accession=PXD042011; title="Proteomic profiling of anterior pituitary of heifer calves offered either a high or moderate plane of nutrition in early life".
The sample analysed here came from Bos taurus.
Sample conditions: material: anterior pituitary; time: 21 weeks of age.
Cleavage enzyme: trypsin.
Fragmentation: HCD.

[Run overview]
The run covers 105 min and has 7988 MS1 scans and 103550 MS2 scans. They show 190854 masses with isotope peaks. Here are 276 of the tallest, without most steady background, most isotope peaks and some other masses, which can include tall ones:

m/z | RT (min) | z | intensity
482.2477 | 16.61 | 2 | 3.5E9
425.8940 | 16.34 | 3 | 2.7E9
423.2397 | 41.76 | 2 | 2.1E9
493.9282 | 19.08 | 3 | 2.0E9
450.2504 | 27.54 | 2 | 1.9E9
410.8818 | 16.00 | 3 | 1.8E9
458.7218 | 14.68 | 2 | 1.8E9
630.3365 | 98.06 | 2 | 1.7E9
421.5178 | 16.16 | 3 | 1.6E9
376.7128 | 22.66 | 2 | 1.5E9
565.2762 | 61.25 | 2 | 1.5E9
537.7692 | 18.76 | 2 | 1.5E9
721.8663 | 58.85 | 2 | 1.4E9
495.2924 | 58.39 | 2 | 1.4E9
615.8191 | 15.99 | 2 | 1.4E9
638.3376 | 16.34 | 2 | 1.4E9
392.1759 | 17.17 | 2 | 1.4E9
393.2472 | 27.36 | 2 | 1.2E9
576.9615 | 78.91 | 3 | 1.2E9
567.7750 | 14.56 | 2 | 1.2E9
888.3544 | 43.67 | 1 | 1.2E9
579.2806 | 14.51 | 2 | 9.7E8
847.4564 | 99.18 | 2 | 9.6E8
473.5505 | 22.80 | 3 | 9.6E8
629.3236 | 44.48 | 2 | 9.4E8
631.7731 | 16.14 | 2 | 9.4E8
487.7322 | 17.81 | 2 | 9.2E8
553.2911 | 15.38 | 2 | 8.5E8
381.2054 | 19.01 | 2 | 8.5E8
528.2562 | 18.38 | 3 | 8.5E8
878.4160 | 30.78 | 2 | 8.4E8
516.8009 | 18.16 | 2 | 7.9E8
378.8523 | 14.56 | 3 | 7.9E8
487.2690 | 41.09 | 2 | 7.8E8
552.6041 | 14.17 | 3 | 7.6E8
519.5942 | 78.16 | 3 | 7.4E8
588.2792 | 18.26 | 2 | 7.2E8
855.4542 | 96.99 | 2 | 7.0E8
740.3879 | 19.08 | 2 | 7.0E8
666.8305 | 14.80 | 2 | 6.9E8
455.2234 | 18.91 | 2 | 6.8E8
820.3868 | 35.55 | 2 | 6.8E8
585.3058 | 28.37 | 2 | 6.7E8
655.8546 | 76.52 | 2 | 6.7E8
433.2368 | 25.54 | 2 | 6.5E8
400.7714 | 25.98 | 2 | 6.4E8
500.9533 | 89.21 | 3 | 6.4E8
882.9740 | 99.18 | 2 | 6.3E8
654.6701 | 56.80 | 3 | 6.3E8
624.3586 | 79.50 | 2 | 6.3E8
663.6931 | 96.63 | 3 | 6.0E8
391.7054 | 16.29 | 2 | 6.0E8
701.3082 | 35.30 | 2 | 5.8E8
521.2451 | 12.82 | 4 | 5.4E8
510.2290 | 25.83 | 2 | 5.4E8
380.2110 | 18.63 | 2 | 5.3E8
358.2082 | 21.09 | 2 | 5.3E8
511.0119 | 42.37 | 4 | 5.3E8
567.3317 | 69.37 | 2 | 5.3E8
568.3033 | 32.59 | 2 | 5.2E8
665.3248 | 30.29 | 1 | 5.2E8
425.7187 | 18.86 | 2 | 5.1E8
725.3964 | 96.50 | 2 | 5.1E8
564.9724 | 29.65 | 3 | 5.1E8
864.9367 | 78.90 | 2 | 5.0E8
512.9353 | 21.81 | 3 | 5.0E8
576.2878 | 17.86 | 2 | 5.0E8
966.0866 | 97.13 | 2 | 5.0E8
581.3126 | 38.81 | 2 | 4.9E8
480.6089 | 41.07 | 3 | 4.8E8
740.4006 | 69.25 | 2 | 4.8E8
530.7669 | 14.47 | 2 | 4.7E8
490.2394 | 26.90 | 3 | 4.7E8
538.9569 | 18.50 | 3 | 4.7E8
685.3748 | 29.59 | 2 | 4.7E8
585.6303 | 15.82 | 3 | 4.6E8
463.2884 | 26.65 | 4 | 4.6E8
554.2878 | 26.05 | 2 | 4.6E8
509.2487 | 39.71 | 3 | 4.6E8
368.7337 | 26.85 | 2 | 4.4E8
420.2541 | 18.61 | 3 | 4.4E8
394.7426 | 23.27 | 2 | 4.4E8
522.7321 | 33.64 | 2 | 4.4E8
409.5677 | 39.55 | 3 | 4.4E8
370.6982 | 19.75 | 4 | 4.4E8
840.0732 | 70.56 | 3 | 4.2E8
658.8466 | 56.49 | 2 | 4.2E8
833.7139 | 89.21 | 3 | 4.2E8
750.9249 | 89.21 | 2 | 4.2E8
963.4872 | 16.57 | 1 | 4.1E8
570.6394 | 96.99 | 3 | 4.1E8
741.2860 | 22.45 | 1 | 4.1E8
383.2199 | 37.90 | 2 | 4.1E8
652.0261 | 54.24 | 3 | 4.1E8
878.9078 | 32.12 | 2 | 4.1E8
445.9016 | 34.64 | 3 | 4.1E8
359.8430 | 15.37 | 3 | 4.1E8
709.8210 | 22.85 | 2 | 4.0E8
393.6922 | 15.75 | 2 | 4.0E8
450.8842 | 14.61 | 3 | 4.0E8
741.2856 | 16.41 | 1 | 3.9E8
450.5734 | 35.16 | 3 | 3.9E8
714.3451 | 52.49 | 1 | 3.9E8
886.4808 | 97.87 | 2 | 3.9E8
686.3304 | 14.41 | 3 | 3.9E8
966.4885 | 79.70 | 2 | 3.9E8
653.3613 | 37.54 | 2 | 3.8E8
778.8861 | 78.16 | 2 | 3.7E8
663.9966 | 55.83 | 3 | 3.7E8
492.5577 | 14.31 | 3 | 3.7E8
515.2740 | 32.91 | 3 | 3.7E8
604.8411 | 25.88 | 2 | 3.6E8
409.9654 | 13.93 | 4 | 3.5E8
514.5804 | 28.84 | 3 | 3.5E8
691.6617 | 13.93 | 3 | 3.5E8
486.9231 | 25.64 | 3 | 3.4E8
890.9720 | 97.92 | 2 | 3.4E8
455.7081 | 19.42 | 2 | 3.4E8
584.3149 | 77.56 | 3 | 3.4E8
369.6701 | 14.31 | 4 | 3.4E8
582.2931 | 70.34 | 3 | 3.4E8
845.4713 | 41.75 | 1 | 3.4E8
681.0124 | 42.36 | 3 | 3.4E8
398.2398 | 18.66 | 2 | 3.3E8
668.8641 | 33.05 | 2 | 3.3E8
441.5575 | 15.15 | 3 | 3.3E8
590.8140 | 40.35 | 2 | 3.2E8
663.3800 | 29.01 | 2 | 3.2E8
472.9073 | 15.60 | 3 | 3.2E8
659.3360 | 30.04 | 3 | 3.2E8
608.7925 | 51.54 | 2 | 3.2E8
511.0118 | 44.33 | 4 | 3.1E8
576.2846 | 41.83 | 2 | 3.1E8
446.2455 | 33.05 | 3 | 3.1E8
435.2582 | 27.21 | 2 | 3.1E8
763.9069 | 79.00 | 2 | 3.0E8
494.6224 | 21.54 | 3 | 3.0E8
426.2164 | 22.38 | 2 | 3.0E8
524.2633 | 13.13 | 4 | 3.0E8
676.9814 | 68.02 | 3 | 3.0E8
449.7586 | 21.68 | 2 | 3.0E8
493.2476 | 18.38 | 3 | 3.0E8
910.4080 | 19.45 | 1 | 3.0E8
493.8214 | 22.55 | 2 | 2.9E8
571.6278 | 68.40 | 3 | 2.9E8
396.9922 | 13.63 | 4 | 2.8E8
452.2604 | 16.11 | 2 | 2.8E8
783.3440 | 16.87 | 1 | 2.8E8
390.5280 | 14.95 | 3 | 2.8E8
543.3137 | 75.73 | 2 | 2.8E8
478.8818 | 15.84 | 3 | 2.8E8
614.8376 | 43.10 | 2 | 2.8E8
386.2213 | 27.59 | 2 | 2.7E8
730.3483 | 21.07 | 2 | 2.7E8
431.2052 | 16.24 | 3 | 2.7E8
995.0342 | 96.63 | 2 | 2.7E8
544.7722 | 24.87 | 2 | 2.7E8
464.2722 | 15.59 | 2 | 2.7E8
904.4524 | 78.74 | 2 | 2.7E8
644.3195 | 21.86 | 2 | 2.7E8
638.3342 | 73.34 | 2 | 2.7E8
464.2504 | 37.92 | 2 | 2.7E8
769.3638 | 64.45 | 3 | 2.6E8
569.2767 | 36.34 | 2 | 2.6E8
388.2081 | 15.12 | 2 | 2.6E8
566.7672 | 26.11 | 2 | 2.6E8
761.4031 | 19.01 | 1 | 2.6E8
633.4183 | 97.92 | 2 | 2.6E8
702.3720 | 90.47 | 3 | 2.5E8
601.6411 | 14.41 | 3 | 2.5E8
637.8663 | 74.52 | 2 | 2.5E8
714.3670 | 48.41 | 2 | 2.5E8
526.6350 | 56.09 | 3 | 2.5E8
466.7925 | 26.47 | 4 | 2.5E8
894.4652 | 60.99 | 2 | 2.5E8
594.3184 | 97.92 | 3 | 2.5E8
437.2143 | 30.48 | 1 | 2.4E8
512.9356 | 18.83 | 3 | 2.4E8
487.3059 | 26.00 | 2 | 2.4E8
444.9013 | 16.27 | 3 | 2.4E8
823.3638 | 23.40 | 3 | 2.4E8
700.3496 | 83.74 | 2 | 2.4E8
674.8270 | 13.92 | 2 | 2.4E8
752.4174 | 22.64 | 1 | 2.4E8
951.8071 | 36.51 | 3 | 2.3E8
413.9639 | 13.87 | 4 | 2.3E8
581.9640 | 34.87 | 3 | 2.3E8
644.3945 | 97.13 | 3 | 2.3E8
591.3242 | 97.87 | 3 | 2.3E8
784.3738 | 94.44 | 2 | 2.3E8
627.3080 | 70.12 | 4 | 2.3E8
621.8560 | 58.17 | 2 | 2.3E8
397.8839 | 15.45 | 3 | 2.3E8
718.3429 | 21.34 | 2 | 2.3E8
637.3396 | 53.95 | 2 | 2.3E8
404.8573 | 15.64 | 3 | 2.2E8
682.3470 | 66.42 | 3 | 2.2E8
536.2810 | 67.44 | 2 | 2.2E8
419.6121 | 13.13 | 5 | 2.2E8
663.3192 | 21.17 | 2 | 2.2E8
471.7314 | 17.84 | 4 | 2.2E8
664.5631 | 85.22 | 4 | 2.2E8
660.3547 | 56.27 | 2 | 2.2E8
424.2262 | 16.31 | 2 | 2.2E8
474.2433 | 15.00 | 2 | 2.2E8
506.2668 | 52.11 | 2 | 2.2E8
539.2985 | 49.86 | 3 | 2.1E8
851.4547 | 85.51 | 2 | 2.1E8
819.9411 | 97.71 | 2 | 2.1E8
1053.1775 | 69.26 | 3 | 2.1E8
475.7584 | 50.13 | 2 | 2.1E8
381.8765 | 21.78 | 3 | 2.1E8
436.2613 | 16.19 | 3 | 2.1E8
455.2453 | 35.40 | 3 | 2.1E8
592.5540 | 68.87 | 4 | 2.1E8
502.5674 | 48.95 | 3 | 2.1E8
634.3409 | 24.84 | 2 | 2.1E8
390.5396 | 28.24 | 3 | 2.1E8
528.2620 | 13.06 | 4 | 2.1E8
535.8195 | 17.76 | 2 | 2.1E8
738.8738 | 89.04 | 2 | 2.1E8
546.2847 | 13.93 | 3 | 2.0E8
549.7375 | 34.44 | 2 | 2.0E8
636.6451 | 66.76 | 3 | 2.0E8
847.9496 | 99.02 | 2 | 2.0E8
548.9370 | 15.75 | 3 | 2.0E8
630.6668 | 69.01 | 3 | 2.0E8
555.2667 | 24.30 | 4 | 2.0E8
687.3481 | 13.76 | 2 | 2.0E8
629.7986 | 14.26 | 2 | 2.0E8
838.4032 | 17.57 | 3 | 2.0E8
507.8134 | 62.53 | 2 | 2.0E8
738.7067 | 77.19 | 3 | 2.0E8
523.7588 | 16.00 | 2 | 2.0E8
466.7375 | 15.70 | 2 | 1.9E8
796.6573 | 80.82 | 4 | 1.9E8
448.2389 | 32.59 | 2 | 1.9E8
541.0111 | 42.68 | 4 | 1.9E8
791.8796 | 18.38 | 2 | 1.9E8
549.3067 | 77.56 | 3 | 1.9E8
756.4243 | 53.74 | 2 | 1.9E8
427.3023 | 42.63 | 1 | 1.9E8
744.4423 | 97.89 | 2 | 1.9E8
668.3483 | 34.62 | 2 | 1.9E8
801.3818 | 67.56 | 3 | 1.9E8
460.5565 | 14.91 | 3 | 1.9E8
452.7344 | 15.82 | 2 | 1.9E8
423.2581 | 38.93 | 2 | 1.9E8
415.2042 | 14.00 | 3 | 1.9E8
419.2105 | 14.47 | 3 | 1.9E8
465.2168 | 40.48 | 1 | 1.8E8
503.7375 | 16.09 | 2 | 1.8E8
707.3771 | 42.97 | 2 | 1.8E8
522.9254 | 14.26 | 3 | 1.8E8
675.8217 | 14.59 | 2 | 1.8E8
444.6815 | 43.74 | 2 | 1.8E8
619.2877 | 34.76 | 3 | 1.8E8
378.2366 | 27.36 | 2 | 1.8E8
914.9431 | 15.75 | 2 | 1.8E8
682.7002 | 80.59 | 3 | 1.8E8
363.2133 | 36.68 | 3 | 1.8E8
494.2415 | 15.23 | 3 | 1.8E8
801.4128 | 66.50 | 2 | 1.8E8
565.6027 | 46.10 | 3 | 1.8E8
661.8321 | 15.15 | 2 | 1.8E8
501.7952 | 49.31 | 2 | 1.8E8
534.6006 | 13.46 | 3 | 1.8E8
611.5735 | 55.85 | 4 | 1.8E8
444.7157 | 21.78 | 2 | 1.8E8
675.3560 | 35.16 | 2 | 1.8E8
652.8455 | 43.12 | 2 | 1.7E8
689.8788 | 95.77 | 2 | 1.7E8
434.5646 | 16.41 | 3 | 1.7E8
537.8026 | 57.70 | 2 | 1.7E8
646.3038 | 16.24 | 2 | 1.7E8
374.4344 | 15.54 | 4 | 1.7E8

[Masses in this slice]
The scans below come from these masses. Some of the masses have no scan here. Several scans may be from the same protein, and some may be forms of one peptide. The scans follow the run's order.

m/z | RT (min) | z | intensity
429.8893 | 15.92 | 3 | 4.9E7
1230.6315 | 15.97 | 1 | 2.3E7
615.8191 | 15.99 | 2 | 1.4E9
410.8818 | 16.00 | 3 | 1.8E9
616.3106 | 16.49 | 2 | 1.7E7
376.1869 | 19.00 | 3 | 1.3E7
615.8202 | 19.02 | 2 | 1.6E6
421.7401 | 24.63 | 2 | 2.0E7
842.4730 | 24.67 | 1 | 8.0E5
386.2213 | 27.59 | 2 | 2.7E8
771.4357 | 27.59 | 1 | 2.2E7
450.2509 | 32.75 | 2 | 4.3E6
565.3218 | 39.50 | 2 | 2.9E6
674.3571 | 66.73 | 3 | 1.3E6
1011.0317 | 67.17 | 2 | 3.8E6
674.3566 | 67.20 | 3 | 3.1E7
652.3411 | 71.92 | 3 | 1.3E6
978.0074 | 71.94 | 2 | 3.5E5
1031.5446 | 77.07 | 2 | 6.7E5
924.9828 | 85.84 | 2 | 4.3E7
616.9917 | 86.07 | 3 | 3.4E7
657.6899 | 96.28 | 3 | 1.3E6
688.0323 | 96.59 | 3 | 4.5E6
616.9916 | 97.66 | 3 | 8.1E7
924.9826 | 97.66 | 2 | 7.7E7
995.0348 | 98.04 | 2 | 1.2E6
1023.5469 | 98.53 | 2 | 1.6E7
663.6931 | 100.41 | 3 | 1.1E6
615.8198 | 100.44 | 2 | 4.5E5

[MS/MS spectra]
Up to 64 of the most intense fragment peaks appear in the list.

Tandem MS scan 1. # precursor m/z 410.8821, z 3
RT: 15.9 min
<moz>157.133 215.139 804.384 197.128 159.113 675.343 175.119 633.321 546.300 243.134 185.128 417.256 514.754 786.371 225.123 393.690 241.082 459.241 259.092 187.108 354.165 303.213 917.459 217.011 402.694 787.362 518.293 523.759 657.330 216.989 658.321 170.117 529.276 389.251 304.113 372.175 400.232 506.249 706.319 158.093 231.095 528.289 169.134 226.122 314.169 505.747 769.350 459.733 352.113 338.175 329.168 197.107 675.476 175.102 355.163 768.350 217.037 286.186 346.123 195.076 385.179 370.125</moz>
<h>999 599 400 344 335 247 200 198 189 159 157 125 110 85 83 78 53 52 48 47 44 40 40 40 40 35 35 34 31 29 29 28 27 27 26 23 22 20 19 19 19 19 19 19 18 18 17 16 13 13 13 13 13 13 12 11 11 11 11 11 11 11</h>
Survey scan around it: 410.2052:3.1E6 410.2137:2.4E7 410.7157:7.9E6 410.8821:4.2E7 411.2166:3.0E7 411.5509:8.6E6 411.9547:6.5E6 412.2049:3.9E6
Best hit: AIEIEEENKR (99%)
From: Prolactin (PRL, P01239)
Annotation:
m/z 157.13: a(2)
m/z 215.14: int(IE-CO)
m/z 804.38: y(6)
m/z 675.34: y(5)
m/z 175.12: y(1)
m/z 546.30: y(4)
m/z 243.13: int(IE)
m/z 185.13: b(2)
m/z 417.26: y(3)
m/z 514.75: y(8)-H2O++
m/z 786.37: y(6)-H2O
m/z 225.12: int(IE-H2O)
m/z 393.69: y(6)-H2O++
m/z 241.08: int(EE-H2O)
m/z 459.24: y(7)++
m/z 259.09: int(EE)
m/z 354.17: int(EIE-H2O)
m/z 303.21: y(2)
m/z 402.69: y(6)++
m/z 787.36: y(6)-NH3
m/z 523.76: y(8)++
m/z 657.33: y(5)-H2O
m/z 658.32: y(5)-NH3
m/z 529.28: y(4)-NH3
m/z 372.18: int(EIE)
m/z 400.23: y(3)-NH3
m/z 158.09: y(1)-NH3
m/z 231.10: int(EE-CO)
m/z 528.29: y(4)-H2O
m/z 314.17: b(3)
m/z 338.18: y(5)++
m/z 329.17: y(5)-H2O++
m/z 286.19: y(2)-NH3

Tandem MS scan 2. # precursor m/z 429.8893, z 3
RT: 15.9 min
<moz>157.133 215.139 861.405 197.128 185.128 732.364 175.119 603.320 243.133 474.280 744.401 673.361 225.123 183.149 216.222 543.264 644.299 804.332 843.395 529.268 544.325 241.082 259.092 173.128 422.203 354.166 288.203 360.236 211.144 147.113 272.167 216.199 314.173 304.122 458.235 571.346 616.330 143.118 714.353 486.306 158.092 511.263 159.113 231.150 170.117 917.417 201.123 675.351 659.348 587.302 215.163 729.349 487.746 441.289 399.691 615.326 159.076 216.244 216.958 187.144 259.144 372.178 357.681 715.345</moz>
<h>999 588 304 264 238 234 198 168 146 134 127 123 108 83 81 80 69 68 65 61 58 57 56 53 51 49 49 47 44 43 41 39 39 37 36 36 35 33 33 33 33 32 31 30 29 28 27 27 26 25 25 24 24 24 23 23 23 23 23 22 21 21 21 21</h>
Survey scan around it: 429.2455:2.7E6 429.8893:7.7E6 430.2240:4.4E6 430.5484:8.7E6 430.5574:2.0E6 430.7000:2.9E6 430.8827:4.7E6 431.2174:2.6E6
Against scan 1, this peptide measures about 57.02 Da heavier. The peaks in common include scan 1's b(2), b(3) and y(1). Shifted by that mass: that scan's y(2) to 360.24, y(3) to 474.28, y(4) to 603.32, y(5) to 732.36, y(6) to 861.41.
Best hit: AIEIEEENK(+57.02)R (75%)
From: Prolactin (PRL, P01239), if the peptide is right
Annotation:
m/z 157.13: a(2)
m/z 215.14: int(IE-CO)
m/z 861.41: y(6)
m/z 185.13: b(2)
m/z 732.36: y(5)
m/z 175.12: y(1)
m/z 603.32: y(4)
m/z 243.13: int(IE)
m/z 474.28: y(3)
m/z 225.12: int(IE-H2O)
m/z 543.26: y(8)-H2O++
m/z 843.40: y(6)-H2O
m/z 241.08: int(EE-H2O)
m/z 259.09: int(EE)
m/z 422.20: y(6)-H2O++
m/z 354.17: int(EIE-H2O)
m/z 360.24: y(2)
m/z 314.17: b(3)
m/z 714.35: y(5)-H2O
m/z 158.09: y(1)-NH3
m/z 487.75: y(7)++
m/z 372.18: int(EIE)
m/z 357.68: y(5)-H2O++

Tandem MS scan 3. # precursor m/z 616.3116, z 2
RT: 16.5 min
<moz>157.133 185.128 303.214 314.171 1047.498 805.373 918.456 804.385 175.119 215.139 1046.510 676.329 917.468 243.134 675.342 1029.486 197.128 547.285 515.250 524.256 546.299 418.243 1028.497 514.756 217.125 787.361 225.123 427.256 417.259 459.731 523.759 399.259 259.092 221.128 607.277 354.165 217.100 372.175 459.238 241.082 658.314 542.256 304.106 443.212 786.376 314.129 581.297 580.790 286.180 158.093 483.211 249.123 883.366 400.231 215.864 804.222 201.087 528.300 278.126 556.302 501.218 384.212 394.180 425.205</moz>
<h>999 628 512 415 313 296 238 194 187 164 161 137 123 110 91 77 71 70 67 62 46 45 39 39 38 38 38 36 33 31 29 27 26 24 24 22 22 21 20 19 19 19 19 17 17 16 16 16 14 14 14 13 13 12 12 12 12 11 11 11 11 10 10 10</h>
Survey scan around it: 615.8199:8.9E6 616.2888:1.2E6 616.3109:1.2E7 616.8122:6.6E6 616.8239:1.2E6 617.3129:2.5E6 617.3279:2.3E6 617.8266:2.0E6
Compared with scan 1, this peptide measures about 0.98 Da heavier. The peaks in common include that scan's b(2), b(3), y(1) and y(2). Shifted by that mass, divided by the ion's charge: that scan's y(3) to 418.24, y(4) to 547.29, y(5) to 676.33, y(6) to 805.37, y(7)++ to 459.73.
Best hit: AIEIEEEN(+0.98)KR (99%)
From: Prolactin (PRL, P01239)
Annotation:
m/z 157.13: a(2)
m/z 185.13: b(2)
m/z 303.21: y(2)
m/z 314.17: b(3)
m/z 1047.50: y(8)
m/z 805.37: y(6)
m/z 918.46: y(7)
m/z 175.12: y(1)
m/z 215.14: int(IE-CO)
m/z 676.33: y(5)
m/z 243.13: int(IE)
m/z 1029.49: y(8)-H2O
m/z 547.29: y(4)
m/z 515.25: y(8)-H2O++
m/z 524.26: y(8)++
m/z 418.24: y(3)
m/z 787.36: y(6)-H2O
m/z 225.12: int(IE-H2O)
m/z 427.26: b(4)
m/z 459.73: y(7)++
m/z 399.26: a(4)
m/z 259.09: int(EE)
m/z 354.17: int(EIE-H2O)
m/z 372.18: int(EIE)
m/z 241.08: int(EE-H2O)
m/z 658.31: y(5)-H2O
m/z 581.30: y(9)++ M+1
m/z 580.79: y(9)++
m/z 286.18: a(3)
m/z 158.09: y(1)-NH3
m/z 400.23: y(3)-H2O
m/z 528.30: a(5)
m/z 556.30: b(5)
m/z 501.22: int(EIEE)
m/z 394.18: y(6)-H2O++

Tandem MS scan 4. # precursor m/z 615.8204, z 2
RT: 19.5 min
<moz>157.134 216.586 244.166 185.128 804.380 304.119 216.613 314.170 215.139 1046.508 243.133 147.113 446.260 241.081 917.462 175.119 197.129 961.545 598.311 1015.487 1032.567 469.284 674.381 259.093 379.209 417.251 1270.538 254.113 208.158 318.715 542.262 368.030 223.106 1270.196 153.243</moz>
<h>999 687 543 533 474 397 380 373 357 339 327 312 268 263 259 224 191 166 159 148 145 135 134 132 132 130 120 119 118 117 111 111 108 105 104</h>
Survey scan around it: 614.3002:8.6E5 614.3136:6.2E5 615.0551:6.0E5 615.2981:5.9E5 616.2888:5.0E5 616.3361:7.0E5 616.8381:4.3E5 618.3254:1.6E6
The same neutral mass as scan 1, in a different charge state, but 4 min later. Recurring here: scan 1's b(2), b(3), y(1), y(3) and y(6).
Best hit: AIEIEEENKR (99%)
From: Prolactin (PRL, P01239)
Annotation:
m/z 157.13: a(2)
m/z 185.13: b(2)
m/z 804.38: y(6)
m/z 314.17: b(3)
m/z 1046.51: y(8)
m/z 917.46: y(7)
m/z 175.12: y(1)
m/z 417.25: y(3)

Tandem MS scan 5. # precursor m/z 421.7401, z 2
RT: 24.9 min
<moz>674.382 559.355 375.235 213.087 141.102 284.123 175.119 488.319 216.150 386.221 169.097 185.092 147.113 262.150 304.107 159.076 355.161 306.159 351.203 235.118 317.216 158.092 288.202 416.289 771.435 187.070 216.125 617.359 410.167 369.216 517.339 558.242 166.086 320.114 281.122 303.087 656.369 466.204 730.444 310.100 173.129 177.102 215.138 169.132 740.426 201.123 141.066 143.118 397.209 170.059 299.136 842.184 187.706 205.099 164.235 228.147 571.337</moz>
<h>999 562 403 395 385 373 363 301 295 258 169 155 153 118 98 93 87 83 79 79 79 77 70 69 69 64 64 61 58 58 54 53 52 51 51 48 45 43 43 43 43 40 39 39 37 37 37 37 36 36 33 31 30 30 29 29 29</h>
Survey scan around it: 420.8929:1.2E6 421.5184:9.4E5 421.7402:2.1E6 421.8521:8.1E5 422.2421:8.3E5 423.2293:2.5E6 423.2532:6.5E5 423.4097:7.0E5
Best hit: APDAILSR (99%)
From: Prolactin (PRL, P01239)
Annotation:
m/z 674.38: y(6)
m/z 559.36: y(5)
m/z 375.24: y(3)
m/z 213.09: int(PD)
m/z 141.10: a(2)
m/z 284.12: b(3)
m/z 175.12: y(1)
m/z 488.32: y(4)
m/z 386.22: y(7)++
m/z 169.10: b(2)
m/z 185.09: int(PD-CO)
m/z 262.15: y(2)
m/z 159.08: int(DA-CO)
m/z 355.16: b(4)
m/z 158.09: y(1)-NH3
m/z 771.44: y(7)
m/z 187.07: int(DA)
m/z 656.37: y(6)-H2O
m/z 173.13: int(LS-CO)
m/z 201.12: int(LS)
m/z 397.21: int(PDAI)

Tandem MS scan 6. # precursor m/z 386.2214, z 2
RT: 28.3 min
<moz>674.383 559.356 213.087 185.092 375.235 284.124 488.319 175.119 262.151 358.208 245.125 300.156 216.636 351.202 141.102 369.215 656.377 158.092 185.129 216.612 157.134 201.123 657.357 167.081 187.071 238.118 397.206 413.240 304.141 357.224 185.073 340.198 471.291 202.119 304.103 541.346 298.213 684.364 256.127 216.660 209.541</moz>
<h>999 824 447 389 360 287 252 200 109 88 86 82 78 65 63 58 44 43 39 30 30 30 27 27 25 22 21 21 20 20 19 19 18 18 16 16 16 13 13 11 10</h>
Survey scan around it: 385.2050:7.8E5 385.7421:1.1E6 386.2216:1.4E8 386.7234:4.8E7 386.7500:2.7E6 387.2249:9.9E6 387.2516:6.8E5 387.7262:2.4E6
Relative to scan 5, the neutral mass is about 71.04 Da lighter. Recurring here: scan 5's y(1), y(2), y(3), y(4), y(5) and y(6). Moved by the same mass: scan 5's b(3) to 213.09 (b(2) here), b(4) to 284.12 (b(3) here).
Best hit: PDAILSR (99%)
From: Prolactin (PRL, P01239)
Annotation:
m/z 674.38: y(6)
m/z 559.36: y(5)
m/z 213.09: b(2)
m/z 185.09: a(2)
m/z 375.24: y(3)
m/z 284.12: b(3)
m/z 488.32: y(4)
m/z 175.12: y(1)
m/z 262.15: y(2)
m/z 358.21: y(3)-NH3
m/z 245.13: y(2)-NH3
m/z 300.16: int(DAI)
m/z 369.22: a(4)
m/z 656.38: y(6)-H2O
m/z 158.09: y(1)-NH3
m/z 185.13: int(AI)
m/z 157.13: int(AI-CO)
m/z 201.12: int(LS)
m/z 657.36: y(6)-NH3
m/z 187.07: int(DA)
m/z 397.21: b(4)
m/z 413.24: int(DAIL)
m/z 357.22: y(3)-H2O
m/z 471.29: y(4)-NH3
m/z 541.35: y(5)-H2O
m/z 298.21: int(AIL)
m/z 256.13: a(3)

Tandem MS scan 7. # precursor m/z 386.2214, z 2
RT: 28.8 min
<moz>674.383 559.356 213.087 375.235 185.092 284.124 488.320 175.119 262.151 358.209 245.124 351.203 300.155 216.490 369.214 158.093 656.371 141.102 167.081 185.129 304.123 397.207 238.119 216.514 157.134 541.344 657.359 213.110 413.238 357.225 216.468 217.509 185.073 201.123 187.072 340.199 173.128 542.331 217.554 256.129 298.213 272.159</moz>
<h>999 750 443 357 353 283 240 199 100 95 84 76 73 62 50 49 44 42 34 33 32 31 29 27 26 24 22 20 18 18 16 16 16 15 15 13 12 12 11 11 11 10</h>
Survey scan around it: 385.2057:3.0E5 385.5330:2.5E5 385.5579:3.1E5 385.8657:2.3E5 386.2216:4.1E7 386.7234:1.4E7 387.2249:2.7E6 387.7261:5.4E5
Same precursor as scan 6. Shared peaks include that scan's b(3), b(4), y(1), y(2), y(3), y(4), y(5) and y(6).
Best hit: PDAILSR (99%)
From: Prolactin (PRL, P01239)
Annotation:
m/z 674.38: y(6)
m/z 559.36: y(5)
m/z 213.09: b(2)
m/z 375.24: y(3)
m/z 185.09: a(2)
m/z 284.12: b(3)
m/z 488.32: y(4)
m/z 175.12: y(1)
m/z 262.15: y(2)
m/z 358.21: y(3)-NH3
m/z 245.12: y(2)-NH3
m/z 300.16: int(DAI)
m/z 369.21: a(4)
m/z 158.09: y(1)-NH3
m/z 656.37: y(6)-H2O
m/z 185.13: int(AI)
m/z 397.21: b(4)
m/z 157.13: int(AI-CO)
m/z 541.34: y(5)-H2O
m/z 657.36: y(6)-NH3
m/z 413.24: int(DAIL)
m/z 357.23: y(3)-H2O
m/z 201.12: int(LS)
m/z 187.07: int(DA)
m/z 173.13: int(LS-CO)
m/z 542.33: y(5)-NH3
m/z 256.13: a(3)
m/z 298.21: int(AIL)

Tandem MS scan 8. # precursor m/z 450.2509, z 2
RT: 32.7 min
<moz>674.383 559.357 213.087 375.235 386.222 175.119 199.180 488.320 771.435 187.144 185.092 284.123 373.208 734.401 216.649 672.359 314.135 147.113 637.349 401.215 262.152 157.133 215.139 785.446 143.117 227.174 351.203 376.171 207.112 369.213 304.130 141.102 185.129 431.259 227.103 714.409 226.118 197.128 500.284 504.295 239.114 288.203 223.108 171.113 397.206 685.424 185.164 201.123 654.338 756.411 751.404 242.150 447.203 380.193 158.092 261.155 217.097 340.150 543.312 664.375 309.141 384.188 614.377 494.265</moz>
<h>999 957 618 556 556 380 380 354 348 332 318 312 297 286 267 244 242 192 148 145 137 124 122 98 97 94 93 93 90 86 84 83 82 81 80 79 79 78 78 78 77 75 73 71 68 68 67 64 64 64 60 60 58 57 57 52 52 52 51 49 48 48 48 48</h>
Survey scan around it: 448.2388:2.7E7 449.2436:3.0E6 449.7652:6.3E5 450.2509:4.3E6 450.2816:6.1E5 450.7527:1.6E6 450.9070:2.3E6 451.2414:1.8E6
Compared with scan 5, the neutral mass is about 57.02 Da heavier. The peaks in common include that scan's y(1), y(2), y(3), y(4), y(5), y(6), y(7) and y(7)++. Moved by the same mass: scan 5's b(2) to 226.12 (b(3) here).
Best hit: GAPDAILSR (99%)
From: Prolactin (PRL, P01239)
Annotation:
m/z 674.38: y(6)
m/z 559.36: y(5)
m/z 375.24: y(3)
m/z 386.22: y(7)++
m/z 175.12: y(1)
m/z 488.32: y(4)
m/z 771.44: y(7)
m/z 284.12: int(APD)
m/z 262.15: y(2)
m/z 226.12: b(3)
m/z 397.21: int(PDAI)
m/z 158.09: y(1)-NH3

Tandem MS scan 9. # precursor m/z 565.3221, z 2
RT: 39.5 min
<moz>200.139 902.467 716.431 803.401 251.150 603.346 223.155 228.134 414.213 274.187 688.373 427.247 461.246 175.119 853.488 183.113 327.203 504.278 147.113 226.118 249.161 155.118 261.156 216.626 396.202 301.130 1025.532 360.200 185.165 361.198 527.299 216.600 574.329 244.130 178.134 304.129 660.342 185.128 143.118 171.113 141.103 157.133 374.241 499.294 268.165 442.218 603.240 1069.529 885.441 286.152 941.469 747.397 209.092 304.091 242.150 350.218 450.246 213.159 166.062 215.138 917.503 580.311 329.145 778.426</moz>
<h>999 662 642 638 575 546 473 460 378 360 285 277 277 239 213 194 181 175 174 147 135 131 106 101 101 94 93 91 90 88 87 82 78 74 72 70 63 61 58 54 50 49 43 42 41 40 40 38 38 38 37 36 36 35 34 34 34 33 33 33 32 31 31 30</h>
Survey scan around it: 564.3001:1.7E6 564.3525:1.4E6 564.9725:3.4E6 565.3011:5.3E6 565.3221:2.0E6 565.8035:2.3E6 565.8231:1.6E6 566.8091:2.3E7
Best hit: LYHLVTEVR (99%)
From: Prolactin (PRL, P01239)
Annotation:
m/z 716.43: y(6)
m/z 603.35: y(5)
m/z 414.21: b(3)
m/z 274.19: y(2)
m/z 427.25: y(7)++
m/z 175.12: y(1)
m/z 853.49: y(7)
m/z 504.28: y(4)
m/z 249.16: a(2)
m/z 396.20: b(3)-H2O
m/z 527.30: b(4)
m/z 244.13: y(4)-NH3++
m/z 350.22: int(HLV)

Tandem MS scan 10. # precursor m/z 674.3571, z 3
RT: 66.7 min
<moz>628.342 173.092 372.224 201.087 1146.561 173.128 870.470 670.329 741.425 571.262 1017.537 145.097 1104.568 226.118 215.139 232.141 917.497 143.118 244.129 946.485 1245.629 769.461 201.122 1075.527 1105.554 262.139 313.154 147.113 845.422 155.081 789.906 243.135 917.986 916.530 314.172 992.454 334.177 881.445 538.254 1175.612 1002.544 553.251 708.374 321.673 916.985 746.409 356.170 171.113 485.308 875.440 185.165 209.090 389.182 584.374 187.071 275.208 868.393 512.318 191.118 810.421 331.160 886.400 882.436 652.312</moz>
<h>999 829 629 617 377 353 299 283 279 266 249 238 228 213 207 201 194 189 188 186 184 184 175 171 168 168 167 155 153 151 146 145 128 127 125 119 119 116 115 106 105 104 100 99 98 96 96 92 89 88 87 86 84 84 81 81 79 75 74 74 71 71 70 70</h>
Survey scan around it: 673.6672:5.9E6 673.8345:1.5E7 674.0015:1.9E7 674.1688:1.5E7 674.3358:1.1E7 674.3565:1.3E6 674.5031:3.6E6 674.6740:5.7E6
Best hit: RLLEGM(+15.99)EM(+15.99)IFGQVIPGAK (99%)
From: Prolactin (PRL, P01239)
Annotation:
m/z 372.22: y(4)
m/z 769.46: y(8)
m/z 201.12: y(2)-NH3
m/z 1105.55: b(9)
m/z 147.11: y(1)
m/z 845.42: b(7)
m/z 916.53: y(9)
m/z 992.45: b(8)
m/z 485.31: y(5)
m/z 584.37: y(6)
m/z 512.32: b(4)
Further peaks fit a co-eluting peptide: AELEYGLVAEAEAEAAEKK/3 at m/z 674.34, with b(2) 201.09, y(2) 275.21, b(3) 314.17, y(7) 746.41, b(9) 946.49, b(10) 1075.53, b(11) 1146.56, y(12) 1245.63

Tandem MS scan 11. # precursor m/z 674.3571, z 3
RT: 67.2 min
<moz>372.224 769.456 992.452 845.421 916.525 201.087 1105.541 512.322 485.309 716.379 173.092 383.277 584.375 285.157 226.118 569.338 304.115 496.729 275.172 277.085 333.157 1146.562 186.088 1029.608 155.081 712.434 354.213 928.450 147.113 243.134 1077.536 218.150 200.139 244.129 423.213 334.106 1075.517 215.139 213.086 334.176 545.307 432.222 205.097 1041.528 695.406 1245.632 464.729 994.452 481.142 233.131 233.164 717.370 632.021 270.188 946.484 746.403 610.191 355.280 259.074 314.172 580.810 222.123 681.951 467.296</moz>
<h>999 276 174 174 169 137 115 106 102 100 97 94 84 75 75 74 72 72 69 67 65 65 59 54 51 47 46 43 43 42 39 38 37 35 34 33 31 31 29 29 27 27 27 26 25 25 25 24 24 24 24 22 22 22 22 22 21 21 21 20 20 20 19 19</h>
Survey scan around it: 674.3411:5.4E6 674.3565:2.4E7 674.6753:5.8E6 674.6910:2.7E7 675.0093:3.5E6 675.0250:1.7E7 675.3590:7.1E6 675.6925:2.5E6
Same precursor as scan 10. Shared peaks include that scan's b(8), b(9), y(1), y(4), y(5), y(6), y(8) and y(9).
Best hit: RLLEGM(+15.99)EM(+15.99)IFGQVIPGAK (99%)
From: Prolactin (PRL, P01239)
Annotation:
m/z 372.22: y(4)
m/z 769.46: y(8)
m/z 992.45: b(8)
m/z 845.42: b(7)
m/z 916.53: y(9)
m/z 1105.54: b(9)
m/z 512.32: b(4)
m/z 485.31: y(5)
m/z 716.38: b(6)
m/z 383.28: b(3)
m/z 584.38: y(6)
m/z 285.16: int(GQV)
m/z 226.12: int(PGA)
m/z 569.34: b(5)
m/z 496.73: b(8)++
m/z 275.17: y(3)
m/z 277.09: int(M(+15.99)E)
m/z 333.16: int(FGQ)
m/z 186.09: int(GQ)
m/z 1029.61: y(10)
m/z 155.08: int(PG)
m/z 712.43: y(7)
m/z 354.21: y(4)-H2O
m/z 928.45: b(8)-CH4SO
m/z 147.11: y(1)
m/z 243.13: int(LE)
m/z 1077.54: a(9)
m/z 218.15: y(2)
m/z 200.14: y(2)-H2O
m/z 423.21: b(7)++
m/z 334.11: int(EGM(+15.99))
m/z 215.14: int(LE-CO)
m/z 432.22: int(FGQV)
m/z 205.10: int(FG)
m/z 695.41: y(7)-NH3
m/z 481.14: int(GM(+15.99)EM(+15.99))
m/z 270.19: b(2)
m/z 355.28: a(3)
m/z 259.07: int(M(+15.99)E-H2O)
Further peaks fit a co-eluting peptide: AELEYGLVAEAEAEAAEKK/3 at m/z 674.34, with b(2) 201.09, b(3) 314.17, y(7) 746.40, b(9) 946.48, b(11) 1146.56, y(12) 1245.63

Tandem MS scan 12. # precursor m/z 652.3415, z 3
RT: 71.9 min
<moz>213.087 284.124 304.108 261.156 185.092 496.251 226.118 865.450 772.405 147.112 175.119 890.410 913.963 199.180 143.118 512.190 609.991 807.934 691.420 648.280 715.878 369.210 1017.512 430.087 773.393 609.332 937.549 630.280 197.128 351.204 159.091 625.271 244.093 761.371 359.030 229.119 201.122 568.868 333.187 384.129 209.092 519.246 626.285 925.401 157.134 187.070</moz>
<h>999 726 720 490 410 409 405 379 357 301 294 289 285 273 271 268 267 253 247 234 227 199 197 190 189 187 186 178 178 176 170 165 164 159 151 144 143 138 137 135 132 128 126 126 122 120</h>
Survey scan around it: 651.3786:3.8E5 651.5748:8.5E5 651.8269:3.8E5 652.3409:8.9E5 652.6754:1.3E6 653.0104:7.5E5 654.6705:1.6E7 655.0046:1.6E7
Best hit: GAPDAILSRAIEIEEENK (99%)
From: Prolactin (PRL, P01239)
Annotation:
m/z 284.12: int(APD)
m/z 261.16: y(2)
m/z 226.12: b(3)
m/z 865.45: y(15)++
m/z 772.41: y(13)++
m/z 147.11: y(1)
m/z 890.41: y(7)
m/z 913.96: y(16)++
m/z 807.93: y(14)++
m/z 648.28: y(5)
m/z 715.88: y(12)++
m/z 630.28: y(5)-H2O
m/z 761.37: y(6)
m/z 519.25: y(4)
Further peaks fit a co-eluting peptide: DMHQILDAYENKKPFYLYTGR/4 at m/z 651.33, with y(1) 175.12, y(3) 333.19, y(4) 496.25, b(4) 512.19, y(5) 609.33, b(5) 625.27

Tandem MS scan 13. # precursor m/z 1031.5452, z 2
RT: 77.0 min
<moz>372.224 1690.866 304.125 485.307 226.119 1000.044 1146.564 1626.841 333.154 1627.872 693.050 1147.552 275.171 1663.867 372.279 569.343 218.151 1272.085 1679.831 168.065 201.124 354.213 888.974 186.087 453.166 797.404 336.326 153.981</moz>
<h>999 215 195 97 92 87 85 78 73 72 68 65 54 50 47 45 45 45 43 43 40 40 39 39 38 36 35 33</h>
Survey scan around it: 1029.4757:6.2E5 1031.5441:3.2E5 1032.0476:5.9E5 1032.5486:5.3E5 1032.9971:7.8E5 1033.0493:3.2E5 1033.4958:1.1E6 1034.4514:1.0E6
Best hit: (+57.02)-RLLEGM(+15.99)EMIFGQVIPGAK (30%)
From: Prolactin (PRL, P01239), if the peptide is right
Annotation:
m/z 372.22: y(4)
m/z 1690.87: b(14)
m/z 485.31: y(5)
m/z 226.12: int(PGA)
m/z 1146.56: b(9)
m/z 333.15: int(FGQ)
m/z 275.17: y(3)
m/z 569.34: b(4)
m/z 218.15: y(2)
m/z 201.12: y(2)-NH3
m/z 354.21: y(4)-H2O
m/z 186.09: int(GQ)

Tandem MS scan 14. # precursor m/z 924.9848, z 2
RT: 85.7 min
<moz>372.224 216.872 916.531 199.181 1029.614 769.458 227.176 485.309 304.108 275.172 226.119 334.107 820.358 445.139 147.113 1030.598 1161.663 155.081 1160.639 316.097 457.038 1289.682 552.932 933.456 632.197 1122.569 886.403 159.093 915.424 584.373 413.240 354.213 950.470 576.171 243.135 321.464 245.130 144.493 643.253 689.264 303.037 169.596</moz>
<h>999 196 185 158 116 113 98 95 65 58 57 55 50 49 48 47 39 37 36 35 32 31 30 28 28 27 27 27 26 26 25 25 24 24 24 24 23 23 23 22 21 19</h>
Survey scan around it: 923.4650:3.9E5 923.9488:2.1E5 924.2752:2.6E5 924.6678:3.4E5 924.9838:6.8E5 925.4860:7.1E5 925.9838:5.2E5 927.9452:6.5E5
Compared with scan 10, the neutral mass is about 172.09 Da lighter. Recurring here: that scan's y(1), y(4), y(5), y(6), y(8) and y(9). Shifted by that mass: scan 10's b(8) to 820.36 (b(7) here), b(9) to 933.46 (b(8) here).
Best hit: LLEGM(+15.99)EMIFGQVIPGAK (98%)
From: Prolactin (PRL, P01239)
Annotation:
m/z 372.22: y(4)
m/z 916.53: y(9)
m/z 199.18: a(2)
m/z 1029.61: y(10)
m/z 769.46: y(8)
m/z 227.18: b(2)
m/z 485.31: y(5)
m/z 275.17: y(3)
m/z 226.12: int(PGA)
m/z 334.11: int(EGM(+15.99))
m/z 820.36: b(7)
m/z 147.11: y(1)
m/z 155.08: int(PG)
m/z 1160.64: y(11)
m/z 316.10: int(EGM(+15.99)-H2O)
m/z 1289.68: y(12)
m/z 933.46: b(8)
m/z 915.42: b(8)-H2O
m/z 584.37: y(6)
m/z 413.24: b(4)
m/z 354.21: y(4)-H2O
m/z 243.14: int(LE)
m/z 245.13: int(MI)

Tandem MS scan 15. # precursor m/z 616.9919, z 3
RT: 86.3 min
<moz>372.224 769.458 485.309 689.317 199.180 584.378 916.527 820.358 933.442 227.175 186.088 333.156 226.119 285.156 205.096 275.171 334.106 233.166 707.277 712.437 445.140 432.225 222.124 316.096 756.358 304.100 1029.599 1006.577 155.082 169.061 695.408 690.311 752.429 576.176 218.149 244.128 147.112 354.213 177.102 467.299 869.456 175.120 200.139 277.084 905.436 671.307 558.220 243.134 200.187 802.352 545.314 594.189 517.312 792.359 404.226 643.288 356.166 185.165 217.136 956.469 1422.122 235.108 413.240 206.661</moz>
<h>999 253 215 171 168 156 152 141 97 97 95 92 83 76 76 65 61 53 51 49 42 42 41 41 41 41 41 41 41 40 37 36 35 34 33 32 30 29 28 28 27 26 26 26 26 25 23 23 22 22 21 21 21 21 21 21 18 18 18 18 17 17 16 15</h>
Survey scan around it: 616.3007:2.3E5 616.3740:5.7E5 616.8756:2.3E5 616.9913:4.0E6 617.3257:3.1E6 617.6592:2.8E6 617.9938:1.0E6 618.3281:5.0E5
The same neutral mass as scan 14, in a different charge state. Recurring here: that scan's y(1), y(3), y(4), y(5), y(6), y(8), y(9) and y(10).
Best hit: LLEGM(+15.99)EMIFGQVIPGAK (98%)
From: Prolactin (PRL, P01239)
Annotation:
m/z 372.22: y(4)
m/z 769.46: y(8)
m/z 485.31: y(5)
m/z 689.32: b(6)
m/z 199.18: a(2)
m/z 584.38: y(6)
m/z 916.53: y(9)
m/z 820.36: b(7)
m/z 933.44: b(8)
m/z 227.18: b(2)
m/z 186.09: int(GQ)
m/z 333.16: int(FGQ)
m/z 226.12: int(PGA)
m/z 285.16: int(GQV)
m/z 205.10: int(FG)
m/z 275.17: y(3)
m/z 334.11: int(EGM(+15.99))
m/z 712.44: y(7)
m/z 432.23: int(FGQV)
m/z 316.10: int(EGM(+15.99)-H2O)
m/z 756.36: b(7)-CH4SO
m/z 1029.60: y(10)
m/z 155.08: int(PG)
m/z 695.41: y(7)-NH3
m/z 752.43: y(8)-NH3
m/z 218.15: y(2)
m/z 147.11: y(1)
m/z 354.21: y(4)-H2O
m/z 177.10: int(FG-CO)
m/z 200.14: y(2)-H2O
m/z 277.08: int(M(+15.99)E)
m/z 671.31: b(6)-H2O
m/z 243.13: int(LE)
m/z 802.35: b(7)-H2O
m/z 792.36: a(7)
m/z 413.24: b(4)

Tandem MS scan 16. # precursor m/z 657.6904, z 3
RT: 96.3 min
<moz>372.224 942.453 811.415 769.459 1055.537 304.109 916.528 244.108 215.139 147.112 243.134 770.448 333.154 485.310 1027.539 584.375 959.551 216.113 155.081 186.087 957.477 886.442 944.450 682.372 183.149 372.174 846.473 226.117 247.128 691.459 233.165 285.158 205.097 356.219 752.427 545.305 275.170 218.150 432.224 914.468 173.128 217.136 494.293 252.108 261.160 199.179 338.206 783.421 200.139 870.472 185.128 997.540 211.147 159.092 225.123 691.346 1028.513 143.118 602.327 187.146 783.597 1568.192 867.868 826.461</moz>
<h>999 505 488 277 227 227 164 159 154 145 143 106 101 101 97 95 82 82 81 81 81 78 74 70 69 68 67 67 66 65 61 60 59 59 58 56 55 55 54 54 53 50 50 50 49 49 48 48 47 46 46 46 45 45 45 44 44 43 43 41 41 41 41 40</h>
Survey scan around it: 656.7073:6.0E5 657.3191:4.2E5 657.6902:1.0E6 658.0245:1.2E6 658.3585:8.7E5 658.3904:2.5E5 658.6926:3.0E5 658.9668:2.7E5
Compared with scan 10, the neutral mass is about 50.00 Da lighter. The peaks in common include scan 10's y(1), y(4), y(5), y(6), y(8) and y(9). Shifted by that mass: scan 10's b(8) to 942.45, b(9) to 1055.54.
Best hit: RLLE(-18.01)GMEMIFGQVIPGAK (75%); alternatively RLLEGME(-18.01)MIFGQVIPGAK (10%)
The doubt is over which residue is modified.
From: Prolactin (PRL, P01239), if the peptide is right
Annotation (top candidate):
m/z 372.22: y(4)
m/z 942.45: b(8)
m/z 811.42: b(7)
m/z 769.46: y(8)
m/z 1055.54: b(9)
m/z 916.53: y(9)
m/z 147.11: y(1)
m/z 333.15: int(FGQ)
m/z 485.31: y(5)
m/z 1027.54: a(9)
m/z 584.38: y(6)
m/z 155.08: int(PG)
m/z 186.09: int(GQ)
m/z 682.37: b(6)
m/z 226.12: int(PGA)
m/z 233.17: int(IF-CO)
m/z 285.16: int(GQV)
m/z 205.10: int(FG)
m/z 752.43: y(8)-NH3
m/z 275.17: y(3)
m/z 218.15: y(2)
m/z 432.22: int(FGQV)
m/z 261.16: int(IF)
m/z 338.21: int(LLE(-18.01))
m/z 783.42: a(7)
m/z 200.14: y(2)-H2O
m/z 225.12: int(LE(-18.01))

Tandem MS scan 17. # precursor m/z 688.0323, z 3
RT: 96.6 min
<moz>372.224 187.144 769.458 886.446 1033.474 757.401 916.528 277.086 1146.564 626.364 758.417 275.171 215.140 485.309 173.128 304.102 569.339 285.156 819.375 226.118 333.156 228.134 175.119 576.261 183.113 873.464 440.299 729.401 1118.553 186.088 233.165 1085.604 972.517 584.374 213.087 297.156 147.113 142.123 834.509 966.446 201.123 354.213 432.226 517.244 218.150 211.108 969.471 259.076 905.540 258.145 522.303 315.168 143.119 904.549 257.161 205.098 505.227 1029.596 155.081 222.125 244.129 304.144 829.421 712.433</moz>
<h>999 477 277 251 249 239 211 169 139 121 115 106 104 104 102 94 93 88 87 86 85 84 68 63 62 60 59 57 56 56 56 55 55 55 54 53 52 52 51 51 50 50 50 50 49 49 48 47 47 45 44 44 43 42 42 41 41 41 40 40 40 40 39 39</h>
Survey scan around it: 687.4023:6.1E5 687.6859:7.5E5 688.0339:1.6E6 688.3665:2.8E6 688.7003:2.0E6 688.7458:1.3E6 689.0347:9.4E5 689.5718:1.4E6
Against scan 10, this peptide measures about 41.03 Da heavier. The peaks in common include scan 10's y(1), y(4), y(5), y(6), y(8) and y(9). Shifted by that mass: that scan's b(7) to 886.45, b(8) to 1033.47, b(9) to 1146.56.
Best hit: (+57.02)-RLLEGMEM(+15.99)IFGQVIPGAK (70%)
From: Prolactin (PRL, P01239), if the peptide is right
Annotation:
m/z 372.22: y(4)
m/z 769.46: y(8)
m/z 886.45: b(7)
m/z 1033.47: b(8)
m/z 757.40: b(6)
m/z 916.53: y(9)
m/z 277.09: int(EM(+15.99))
m/z 1146.56: b(9)
m/z 626.36: b(5)
m/z 275.17: y(3)
m/z 485.31: y(5)
m/z 569.34: b(4)
m/z 285.16: int(GQV)
m/z 226.12: int(PGA)
m/z 333.16: int(FGQ)
m/z 228.13: int(QV)
m/z 440.30: b(3)
m/z 186.09: int(GQ)
m/z 584.37: y(6)
m/z 147.11: y(1)
m/z 201.12: y(2)-NH3
m/z 354.21: y(4)-H2O
m/z 432.23: int(FGQV)
m/z 517.24: b(8)++
m/z 218.15: y(2)
m/z 259.08: int(EM(+15.99)-H2O)
m/z 258.15: y(3)-NH3
m/z 257.16: y(3)-H2O
m/z 205.10: int(FG)
m/z 155.08: int(PG)
m/z 712.43: y(7)

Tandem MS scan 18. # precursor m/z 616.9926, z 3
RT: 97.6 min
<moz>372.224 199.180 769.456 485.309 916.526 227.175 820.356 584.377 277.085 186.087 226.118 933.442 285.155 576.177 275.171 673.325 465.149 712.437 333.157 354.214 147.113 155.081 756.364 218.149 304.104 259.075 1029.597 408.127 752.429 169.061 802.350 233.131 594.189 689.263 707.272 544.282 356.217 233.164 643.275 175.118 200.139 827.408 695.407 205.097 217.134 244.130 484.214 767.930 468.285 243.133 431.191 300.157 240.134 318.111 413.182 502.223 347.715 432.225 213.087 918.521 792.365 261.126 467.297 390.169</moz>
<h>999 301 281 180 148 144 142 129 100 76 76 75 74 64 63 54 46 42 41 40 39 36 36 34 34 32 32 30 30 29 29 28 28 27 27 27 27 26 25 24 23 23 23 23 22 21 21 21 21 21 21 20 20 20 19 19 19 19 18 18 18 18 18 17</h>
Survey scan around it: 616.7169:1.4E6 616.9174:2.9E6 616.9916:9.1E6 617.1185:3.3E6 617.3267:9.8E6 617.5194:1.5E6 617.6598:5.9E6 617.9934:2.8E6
Same neutral mass as scan 14, at another charge, but 12 min later. A modification may sit on another residue here, which would move the fragments between the two sites. Recurring here: scan 14's b(8), y(1), y(3), y(4), y(5), y(6), y(8) and y(9).
Best hit: LLEGMEM(+15.99)IFGQVIPGAK (98%)
From: Prolactin (PRL, P01239)
Annotation:
m/z 372.22: y(4)
m/z 199.18: a(2)
m/z 769.46: y(8)
m/z 485.31: y(5)
m/z 916.53: y(9)
m/z 227.18: b(2)
m/z 820.36: b(7)
m/z 584.38: y(6)
m/z 277.09: int(EM(+15.99))
m/z 186.09: int(GQ)
m/z 226.12: int(PGA)
m/z 933.44: b(8)
m/z 285.16: int(GQV)
m/z 275.17: y(3)
m/z 673.33: b(6)
m/z 465.15: int(GMEM(+15.99))
m/z 712.44: y(7)
m/z 333.16: int(FGQ)
m/z 354.21: y(4)-H2O
m/z 147.11: y(1)
m/z 155.08: int(PG)
m/z 756.36: b(7)-CH4SO
m/z 218.15: y(2)
m/z 259.08: int(EM(+15.99)-H2O)
m/z 408.13: int(MEM(+15.99))
m/z 752.43: y(8)-NH3
m/z 802.35: b(7)-H2O
m/z 233.13: int(M(+15.99)I-CO)
m/z 544.28: b(5)
m/z 356.22: b(3)
m/z 200.14: y(2)-H2O
m/z 695.41: y(7)-NH3
m/z 205.10: int(FG)
m/z 468.29: y(5)-NH3
m/z 243.13: int(LE)
m/z 300.16: int(LEG)
m/z 318.11: int(EGM)
m/z 432.23: int(FGQV)
m/z 792.37: a(7)
m/z 261.13: int(M(+15.99)I)
m/z 390.17: int(EM(+15.99)I)

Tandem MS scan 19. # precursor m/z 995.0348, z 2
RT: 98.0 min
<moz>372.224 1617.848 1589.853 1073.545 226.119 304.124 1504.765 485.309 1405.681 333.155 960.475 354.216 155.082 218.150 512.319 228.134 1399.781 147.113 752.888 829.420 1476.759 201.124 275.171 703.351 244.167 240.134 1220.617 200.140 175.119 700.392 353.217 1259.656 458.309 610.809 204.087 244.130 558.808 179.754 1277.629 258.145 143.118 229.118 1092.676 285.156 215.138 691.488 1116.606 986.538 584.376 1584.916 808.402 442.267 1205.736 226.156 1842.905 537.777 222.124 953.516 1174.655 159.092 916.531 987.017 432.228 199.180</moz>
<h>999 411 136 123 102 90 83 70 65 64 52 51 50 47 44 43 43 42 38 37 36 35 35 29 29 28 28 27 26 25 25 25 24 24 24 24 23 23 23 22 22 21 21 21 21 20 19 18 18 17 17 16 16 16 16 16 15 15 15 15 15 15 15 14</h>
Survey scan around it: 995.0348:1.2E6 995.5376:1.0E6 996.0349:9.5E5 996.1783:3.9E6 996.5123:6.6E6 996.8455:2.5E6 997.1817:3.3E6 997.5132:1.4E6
Compared with scan 10, the neutral mass is about 31.99 Da lighter. Recurring here: scan 10's b(4), y(1), y(4), y(5), y(6) and y(9). Moved by the same mass: that scan's b(9) to 1073.55.
Best hit: RLLEGMEMIFGQVIPGAK (99%)
From: Prolactin (PRL, P01239)
Annotation:
m/z 372.22: y(4)
m/z 1617.85: b(14)
m/z 1589.85: a(14)
m/z 1073.55: b(9)
m/z 226.12: int(PGA)
m/z 1504.77: b(13)
m/z 485.31: y(5)
m/z 333.16: int(FGQ)
m/z 354.22: y(4)-H2O
m/z 155.08: int(PG)
m/z 218.15: y(2)
m/z 512.32: b(4)
m/z 228.13: int(QV)
m/z 147.11: y(1)
m/z 752.89: b(13)++
m/z 829.42: b(7)
m/z 201.12: y(2)-NH3
m/z 275.17: y(3)
m/z 703.35: b(12)++
m/z 1220.62: b(10)
m/z 200.14: y(2)-H2O
m/z 610.81: b(10)++
m/z 1277.63: b(11)
m/z 258.15: y(3)-NH3
m/z 285.16: int(GQV)
m/z 584.38: y(6)
m/z 916.53: y(9)

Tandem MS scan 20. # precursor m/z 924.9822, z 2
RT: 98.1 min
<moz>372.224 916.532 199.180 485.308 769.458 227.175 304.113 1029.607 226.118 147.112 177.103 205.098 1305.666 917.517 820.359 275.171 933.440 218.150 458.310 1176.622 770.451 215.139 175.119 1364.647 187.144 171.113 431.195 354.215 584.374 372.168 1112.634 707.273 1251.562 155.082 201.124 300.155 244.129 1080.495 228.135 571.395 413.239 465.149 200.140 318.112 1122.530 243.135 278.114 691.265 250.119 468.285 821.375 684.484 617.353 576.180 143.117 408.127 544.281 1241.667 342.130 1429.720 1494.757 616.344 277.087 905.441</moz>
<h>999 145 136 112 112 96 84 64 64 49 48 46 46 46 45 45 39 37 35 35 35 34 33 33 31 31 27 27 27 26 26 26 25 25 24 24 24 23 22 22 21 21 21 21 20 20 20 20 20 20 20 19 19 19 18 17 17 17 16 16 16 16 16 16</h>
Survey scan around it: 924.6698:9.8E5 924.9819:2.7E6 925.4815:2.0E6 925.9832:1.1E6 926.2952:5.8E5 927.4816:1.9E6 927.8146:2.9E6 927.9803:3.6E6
Same neutral mass as scan 15, in a different charge state, but 12 min later. A modification may sit on another residue here, which would move the fragments between the two sites. The peaks in common include that scan's y(2), y(3), y(4), y(5), y(6), y(8), y(9) and y(10).
Best hit: LLEGMEM(+15.99)IFGQVIPGAK (98%)
From: Prolactin (PRL, P01239)
Annotation:
m/z 372.22: y(4)
m/z 916.53: y(9)
m/z 199.18: a(2)
m/z 485.31: y(5)
m/z 769.46: y(8)
m/z 227.18: b(2)
m/z 1029.61: y(10)
m/z 226.12: int(PGA)
m/z 147.11: y(1)
m/z 177.10: int(FG-CO)
m/z 205.10: int(FG)
m/z 820.36: b(7)
m/z 275.17: y(3)
m/z 933.44: b(8)
m/z 218.15: y(2)
m/z 215.14: int(LE-CO)
m/z 1364.65: b(12)
m/z 431.20: int(LEGM)
m/z 354.22: y(4)-H2O
m/z 584.37: y(6)
m/z 155.08: int(PG)
m/z 201.12: y(2)-NH3
m/z 300.16: int(LEG)
m/z 1080.50: b(9)
m/z 228.14: int(QV)
m/z 413.24: b(4)
m/z 465.15: int(GMEM(+15.99))
m/z 200.14: y(2)-H2O
m/z 318.11: int(EGM)
m/z 243.14: int(LE)
m/z 468.29: y(5)-NH3
m/z 408.13: int(MEM(+15.99))
m/z 544.28: b(5)
m/z 277.09: int(EM(+15.99))
m/z 905.44: a(8)

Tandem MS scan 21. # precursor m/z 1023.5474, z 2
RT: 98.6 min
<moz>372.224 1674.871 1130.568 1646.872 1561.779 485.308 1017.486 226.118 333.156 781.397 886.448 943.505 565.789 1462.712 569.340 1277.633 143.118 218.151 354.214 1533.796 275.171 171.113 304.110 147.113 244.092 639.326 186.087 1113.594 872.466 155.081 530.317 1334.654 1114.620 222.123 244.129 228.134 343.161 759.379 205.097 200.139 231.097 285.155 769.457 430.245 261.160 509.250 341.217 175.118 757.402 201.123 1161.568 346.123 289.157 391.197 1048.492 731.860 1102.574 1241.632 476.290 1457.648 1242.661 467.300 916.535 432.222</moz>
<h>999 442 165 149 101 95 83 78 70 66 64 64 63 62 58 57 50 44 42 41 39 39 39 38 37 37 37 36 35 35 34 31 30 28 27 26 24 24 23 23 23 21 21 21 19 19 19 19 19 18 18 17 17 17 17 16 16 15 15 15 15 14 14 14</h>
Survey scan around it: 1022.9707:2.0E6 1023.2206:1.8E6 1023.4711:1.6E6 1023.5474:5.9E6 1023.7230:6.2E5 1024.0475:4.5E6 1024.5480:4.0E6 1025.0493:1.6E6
Best hit: (+57.02)-RLLEGMEMIFGQVIPGAK (35%); alternatively RLLEGM(+57.02)EMIFGQVIPGAK (15%); alternatively RLLE(+57.02)GMEMIFGQVIPGAK (15%)
The doubt is over which residue is modified.
From: Prolactin (PRL, P01239), if the peptide is right
Annotation (top candidate):
m/z 372.22: y(4)
m/z 1674.87: b(14)
m/z 1130.57: b(9)
m/z 1646.87: a(14)
m/z 1561.78: b(13)
m/z 485.31: y(5)
m/z 1017.49: b(8)
m/z 226.12: int(PGA)
m/z 333.16: int(FGQ)
m/z 781.40: b(13)++
m/z 886.45: b(7)
m/z 565.79: b(9)++
m/z 1462.71: b(12)
m/z 569.34: b(4)
m/z 1277.63: b(10)
m/z 218.15: y(2)
m/z 354.21: y(4)-H2O
m/z 1533.80: a(13)
m/z 275.17: y(3)
m/z 147.11: y(1)
m/z 639.33: b(10)++
m/z 186.09: int(GQ)
m/z 155.08: int(PG)
m/z 1334.65: b(11)
m/z 228.13: int(QV)
m/z 205.10: int(FG)
m/z 200.14: y(2)-H2O
m/z 285.16: int(GQV)
m/z 769.46: y(8)
m/z 261.16: int(IF)
m/z 341.22: int(QVI)
m/z 757.40: b(6)
m/z 201.12: y(2)-NH3
m/z 731.86: b(12)++
m/z 1102.57: a(9)
m/z 432.22: int(FGQV)

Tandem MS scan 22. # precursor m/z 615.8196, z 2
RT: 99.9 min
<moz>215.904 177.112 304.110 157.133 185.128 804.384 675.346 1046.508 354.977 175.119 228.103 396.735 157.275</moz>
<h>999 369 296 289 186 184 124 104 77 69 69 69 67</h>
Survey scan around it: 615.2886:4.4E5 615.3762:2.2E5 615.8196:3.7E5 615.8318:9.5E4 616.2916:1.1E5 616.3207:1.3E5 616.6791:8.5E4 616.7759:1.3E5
The same neutral mass as scan 1, at another charge, but 84 min later. Recurring here: scan 1's b(2), y(1), y(5) and y(6).
Best hit: AIEIEEENKR (90%)
From: Prolactin (PRL, P01239)
Annotation:
m/z 157.13: a(2)
m/z 185.13: b(2)
m/z 804.38: y(6)
m/z 675.35: y(5)
m/z 1046.51: y(8)
m/z 175.12: y(1)

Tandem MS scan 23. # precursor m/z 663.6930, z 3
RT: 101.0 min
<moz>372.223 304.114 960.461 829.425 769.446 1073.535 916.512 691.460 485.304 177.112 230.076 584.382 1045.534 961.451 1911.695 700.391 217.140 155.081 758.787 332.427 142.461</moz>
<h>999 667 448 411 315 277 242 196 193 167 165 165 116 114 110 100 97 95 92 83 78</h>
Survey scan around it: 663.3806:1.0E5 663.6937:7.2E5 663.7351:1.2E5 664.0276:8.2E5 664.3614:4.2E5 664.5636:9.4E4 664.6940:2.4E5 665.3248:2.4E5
The same neutral mass as scan 19, at another charge, but 3 min later. Recurring here: that scan's b(7), b(9), y(4), y(5), y(6) and y(9).
Best hit: RLLEGMEMIFGQVIPGAK (90%)
From: Prolactin (PRL, P01239)
Annotation:
m/z 372.22: y(4)
m/z 960.46: b(8)
m/z 829.43: b(7)
m/z 769.45: y(8)
m/z 1073.54: b(9)
m/z 916.51: y(9)
m/z 485.30: y(5)
m/z 584.38: y(6)
m/z 700.39: b(6)
m/z 155.08: int(PG)

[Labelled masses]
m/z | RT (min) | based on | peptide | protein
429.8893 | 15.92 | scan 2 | AIEIEEENK(+57.02)R (uncertain) | PRL, if the peptide is right
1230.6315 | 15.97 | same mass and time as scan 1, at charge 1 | AIEIEEENKR | PRL
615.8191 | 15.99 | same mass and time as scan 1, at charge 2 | AIEIEEENKR | PRL
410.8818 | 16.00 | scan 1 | AIEIEEENKR | PRL
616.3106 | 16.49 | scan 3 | AIEIEEEN(+0.98)KR | PRL
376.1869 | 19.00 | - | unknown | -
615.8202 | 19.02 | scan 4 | AIEIEEENKR | PRL
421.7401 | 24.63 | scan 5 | APDAILSR | PRL
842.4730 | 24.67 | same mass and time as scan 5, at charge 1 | APDAILSR | PRL
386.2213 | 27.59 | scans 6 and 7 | PDAILSR | PRL
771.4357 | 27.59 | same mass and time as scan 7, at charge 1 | PDAILSR | PRL
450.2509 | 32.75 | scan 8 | GAPDAILSR | PRL
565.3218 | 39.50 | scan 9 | LYHLVTEVR | PRL
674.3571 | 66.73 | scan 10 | RLLEGM(+15.99)EM(+15.99)IFGQVIPGAK | PRL
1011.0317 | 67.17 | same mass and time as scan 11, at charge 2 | RLLEGM(+15.99)EM(+15.99)IFGQVIPGAK | PRL
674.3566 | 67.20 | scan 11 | RLLEGM(+15.99)EM(+15.99)IFGQVIPGAK | PRL
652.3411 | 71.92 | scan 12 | GAPDAILSRAIEIEEENK | PRL
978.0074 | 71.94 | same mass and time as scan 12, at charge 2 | GAPDAILSRAIEIEEENK | PRL
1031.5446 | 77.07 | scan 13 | (+57.02)-RLLEGM(+15.99)EMIFGQVIPGAK (only a guess) | PRL, if the peptide is right
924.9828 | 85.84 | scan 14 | LLEGM(+15.99)EMIFGQVIPGAK | PRL
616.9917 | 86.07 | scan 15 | LLEGM(+15.99)EMIFGQVIPGAK | PRL
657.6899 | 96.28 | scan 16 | RLLE(-18.01)GMEMIFGQVIPGAK (uncertain) | PRL, if the peptide is right
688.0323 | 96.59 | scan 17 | (+57.02)-RLLEGMEM(+15.99)IFGQVIPGAK (uncertain) | PRL, if the peptide is right
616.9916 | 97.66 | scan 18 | LLEGMEM(+15.99)IFGQVIPGAK | PRL
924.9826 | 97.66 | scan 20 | LLEGMEM(+15.99)IFGQVIPGAK | PRL
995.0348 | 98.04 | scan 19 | RLLEGMEMIFGQVIPGAK | PRL
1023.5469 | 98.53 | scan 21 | (+57.02)-RLLEGMEMIFGQVIPGAK (only a guess) | PRL, if the peptide is right
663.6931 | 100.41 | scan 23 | RLLEGMEMIFGQVIPGAK | PRL
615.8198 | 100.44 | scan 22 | AIEIEEENKR | PRL

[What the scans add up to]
- Scans 1, 3, 4, 5, 6, 7, 8, 9, 10, 11, 12, 14, 15, 18, 19, 20, 22 and 23: 8 peptides of Prolactin (PRL, P01239). These scans cover residues 125-133 and 137-172 of its 229 residues. Scans 2, 13, 16, 17 and 21 may belong here too.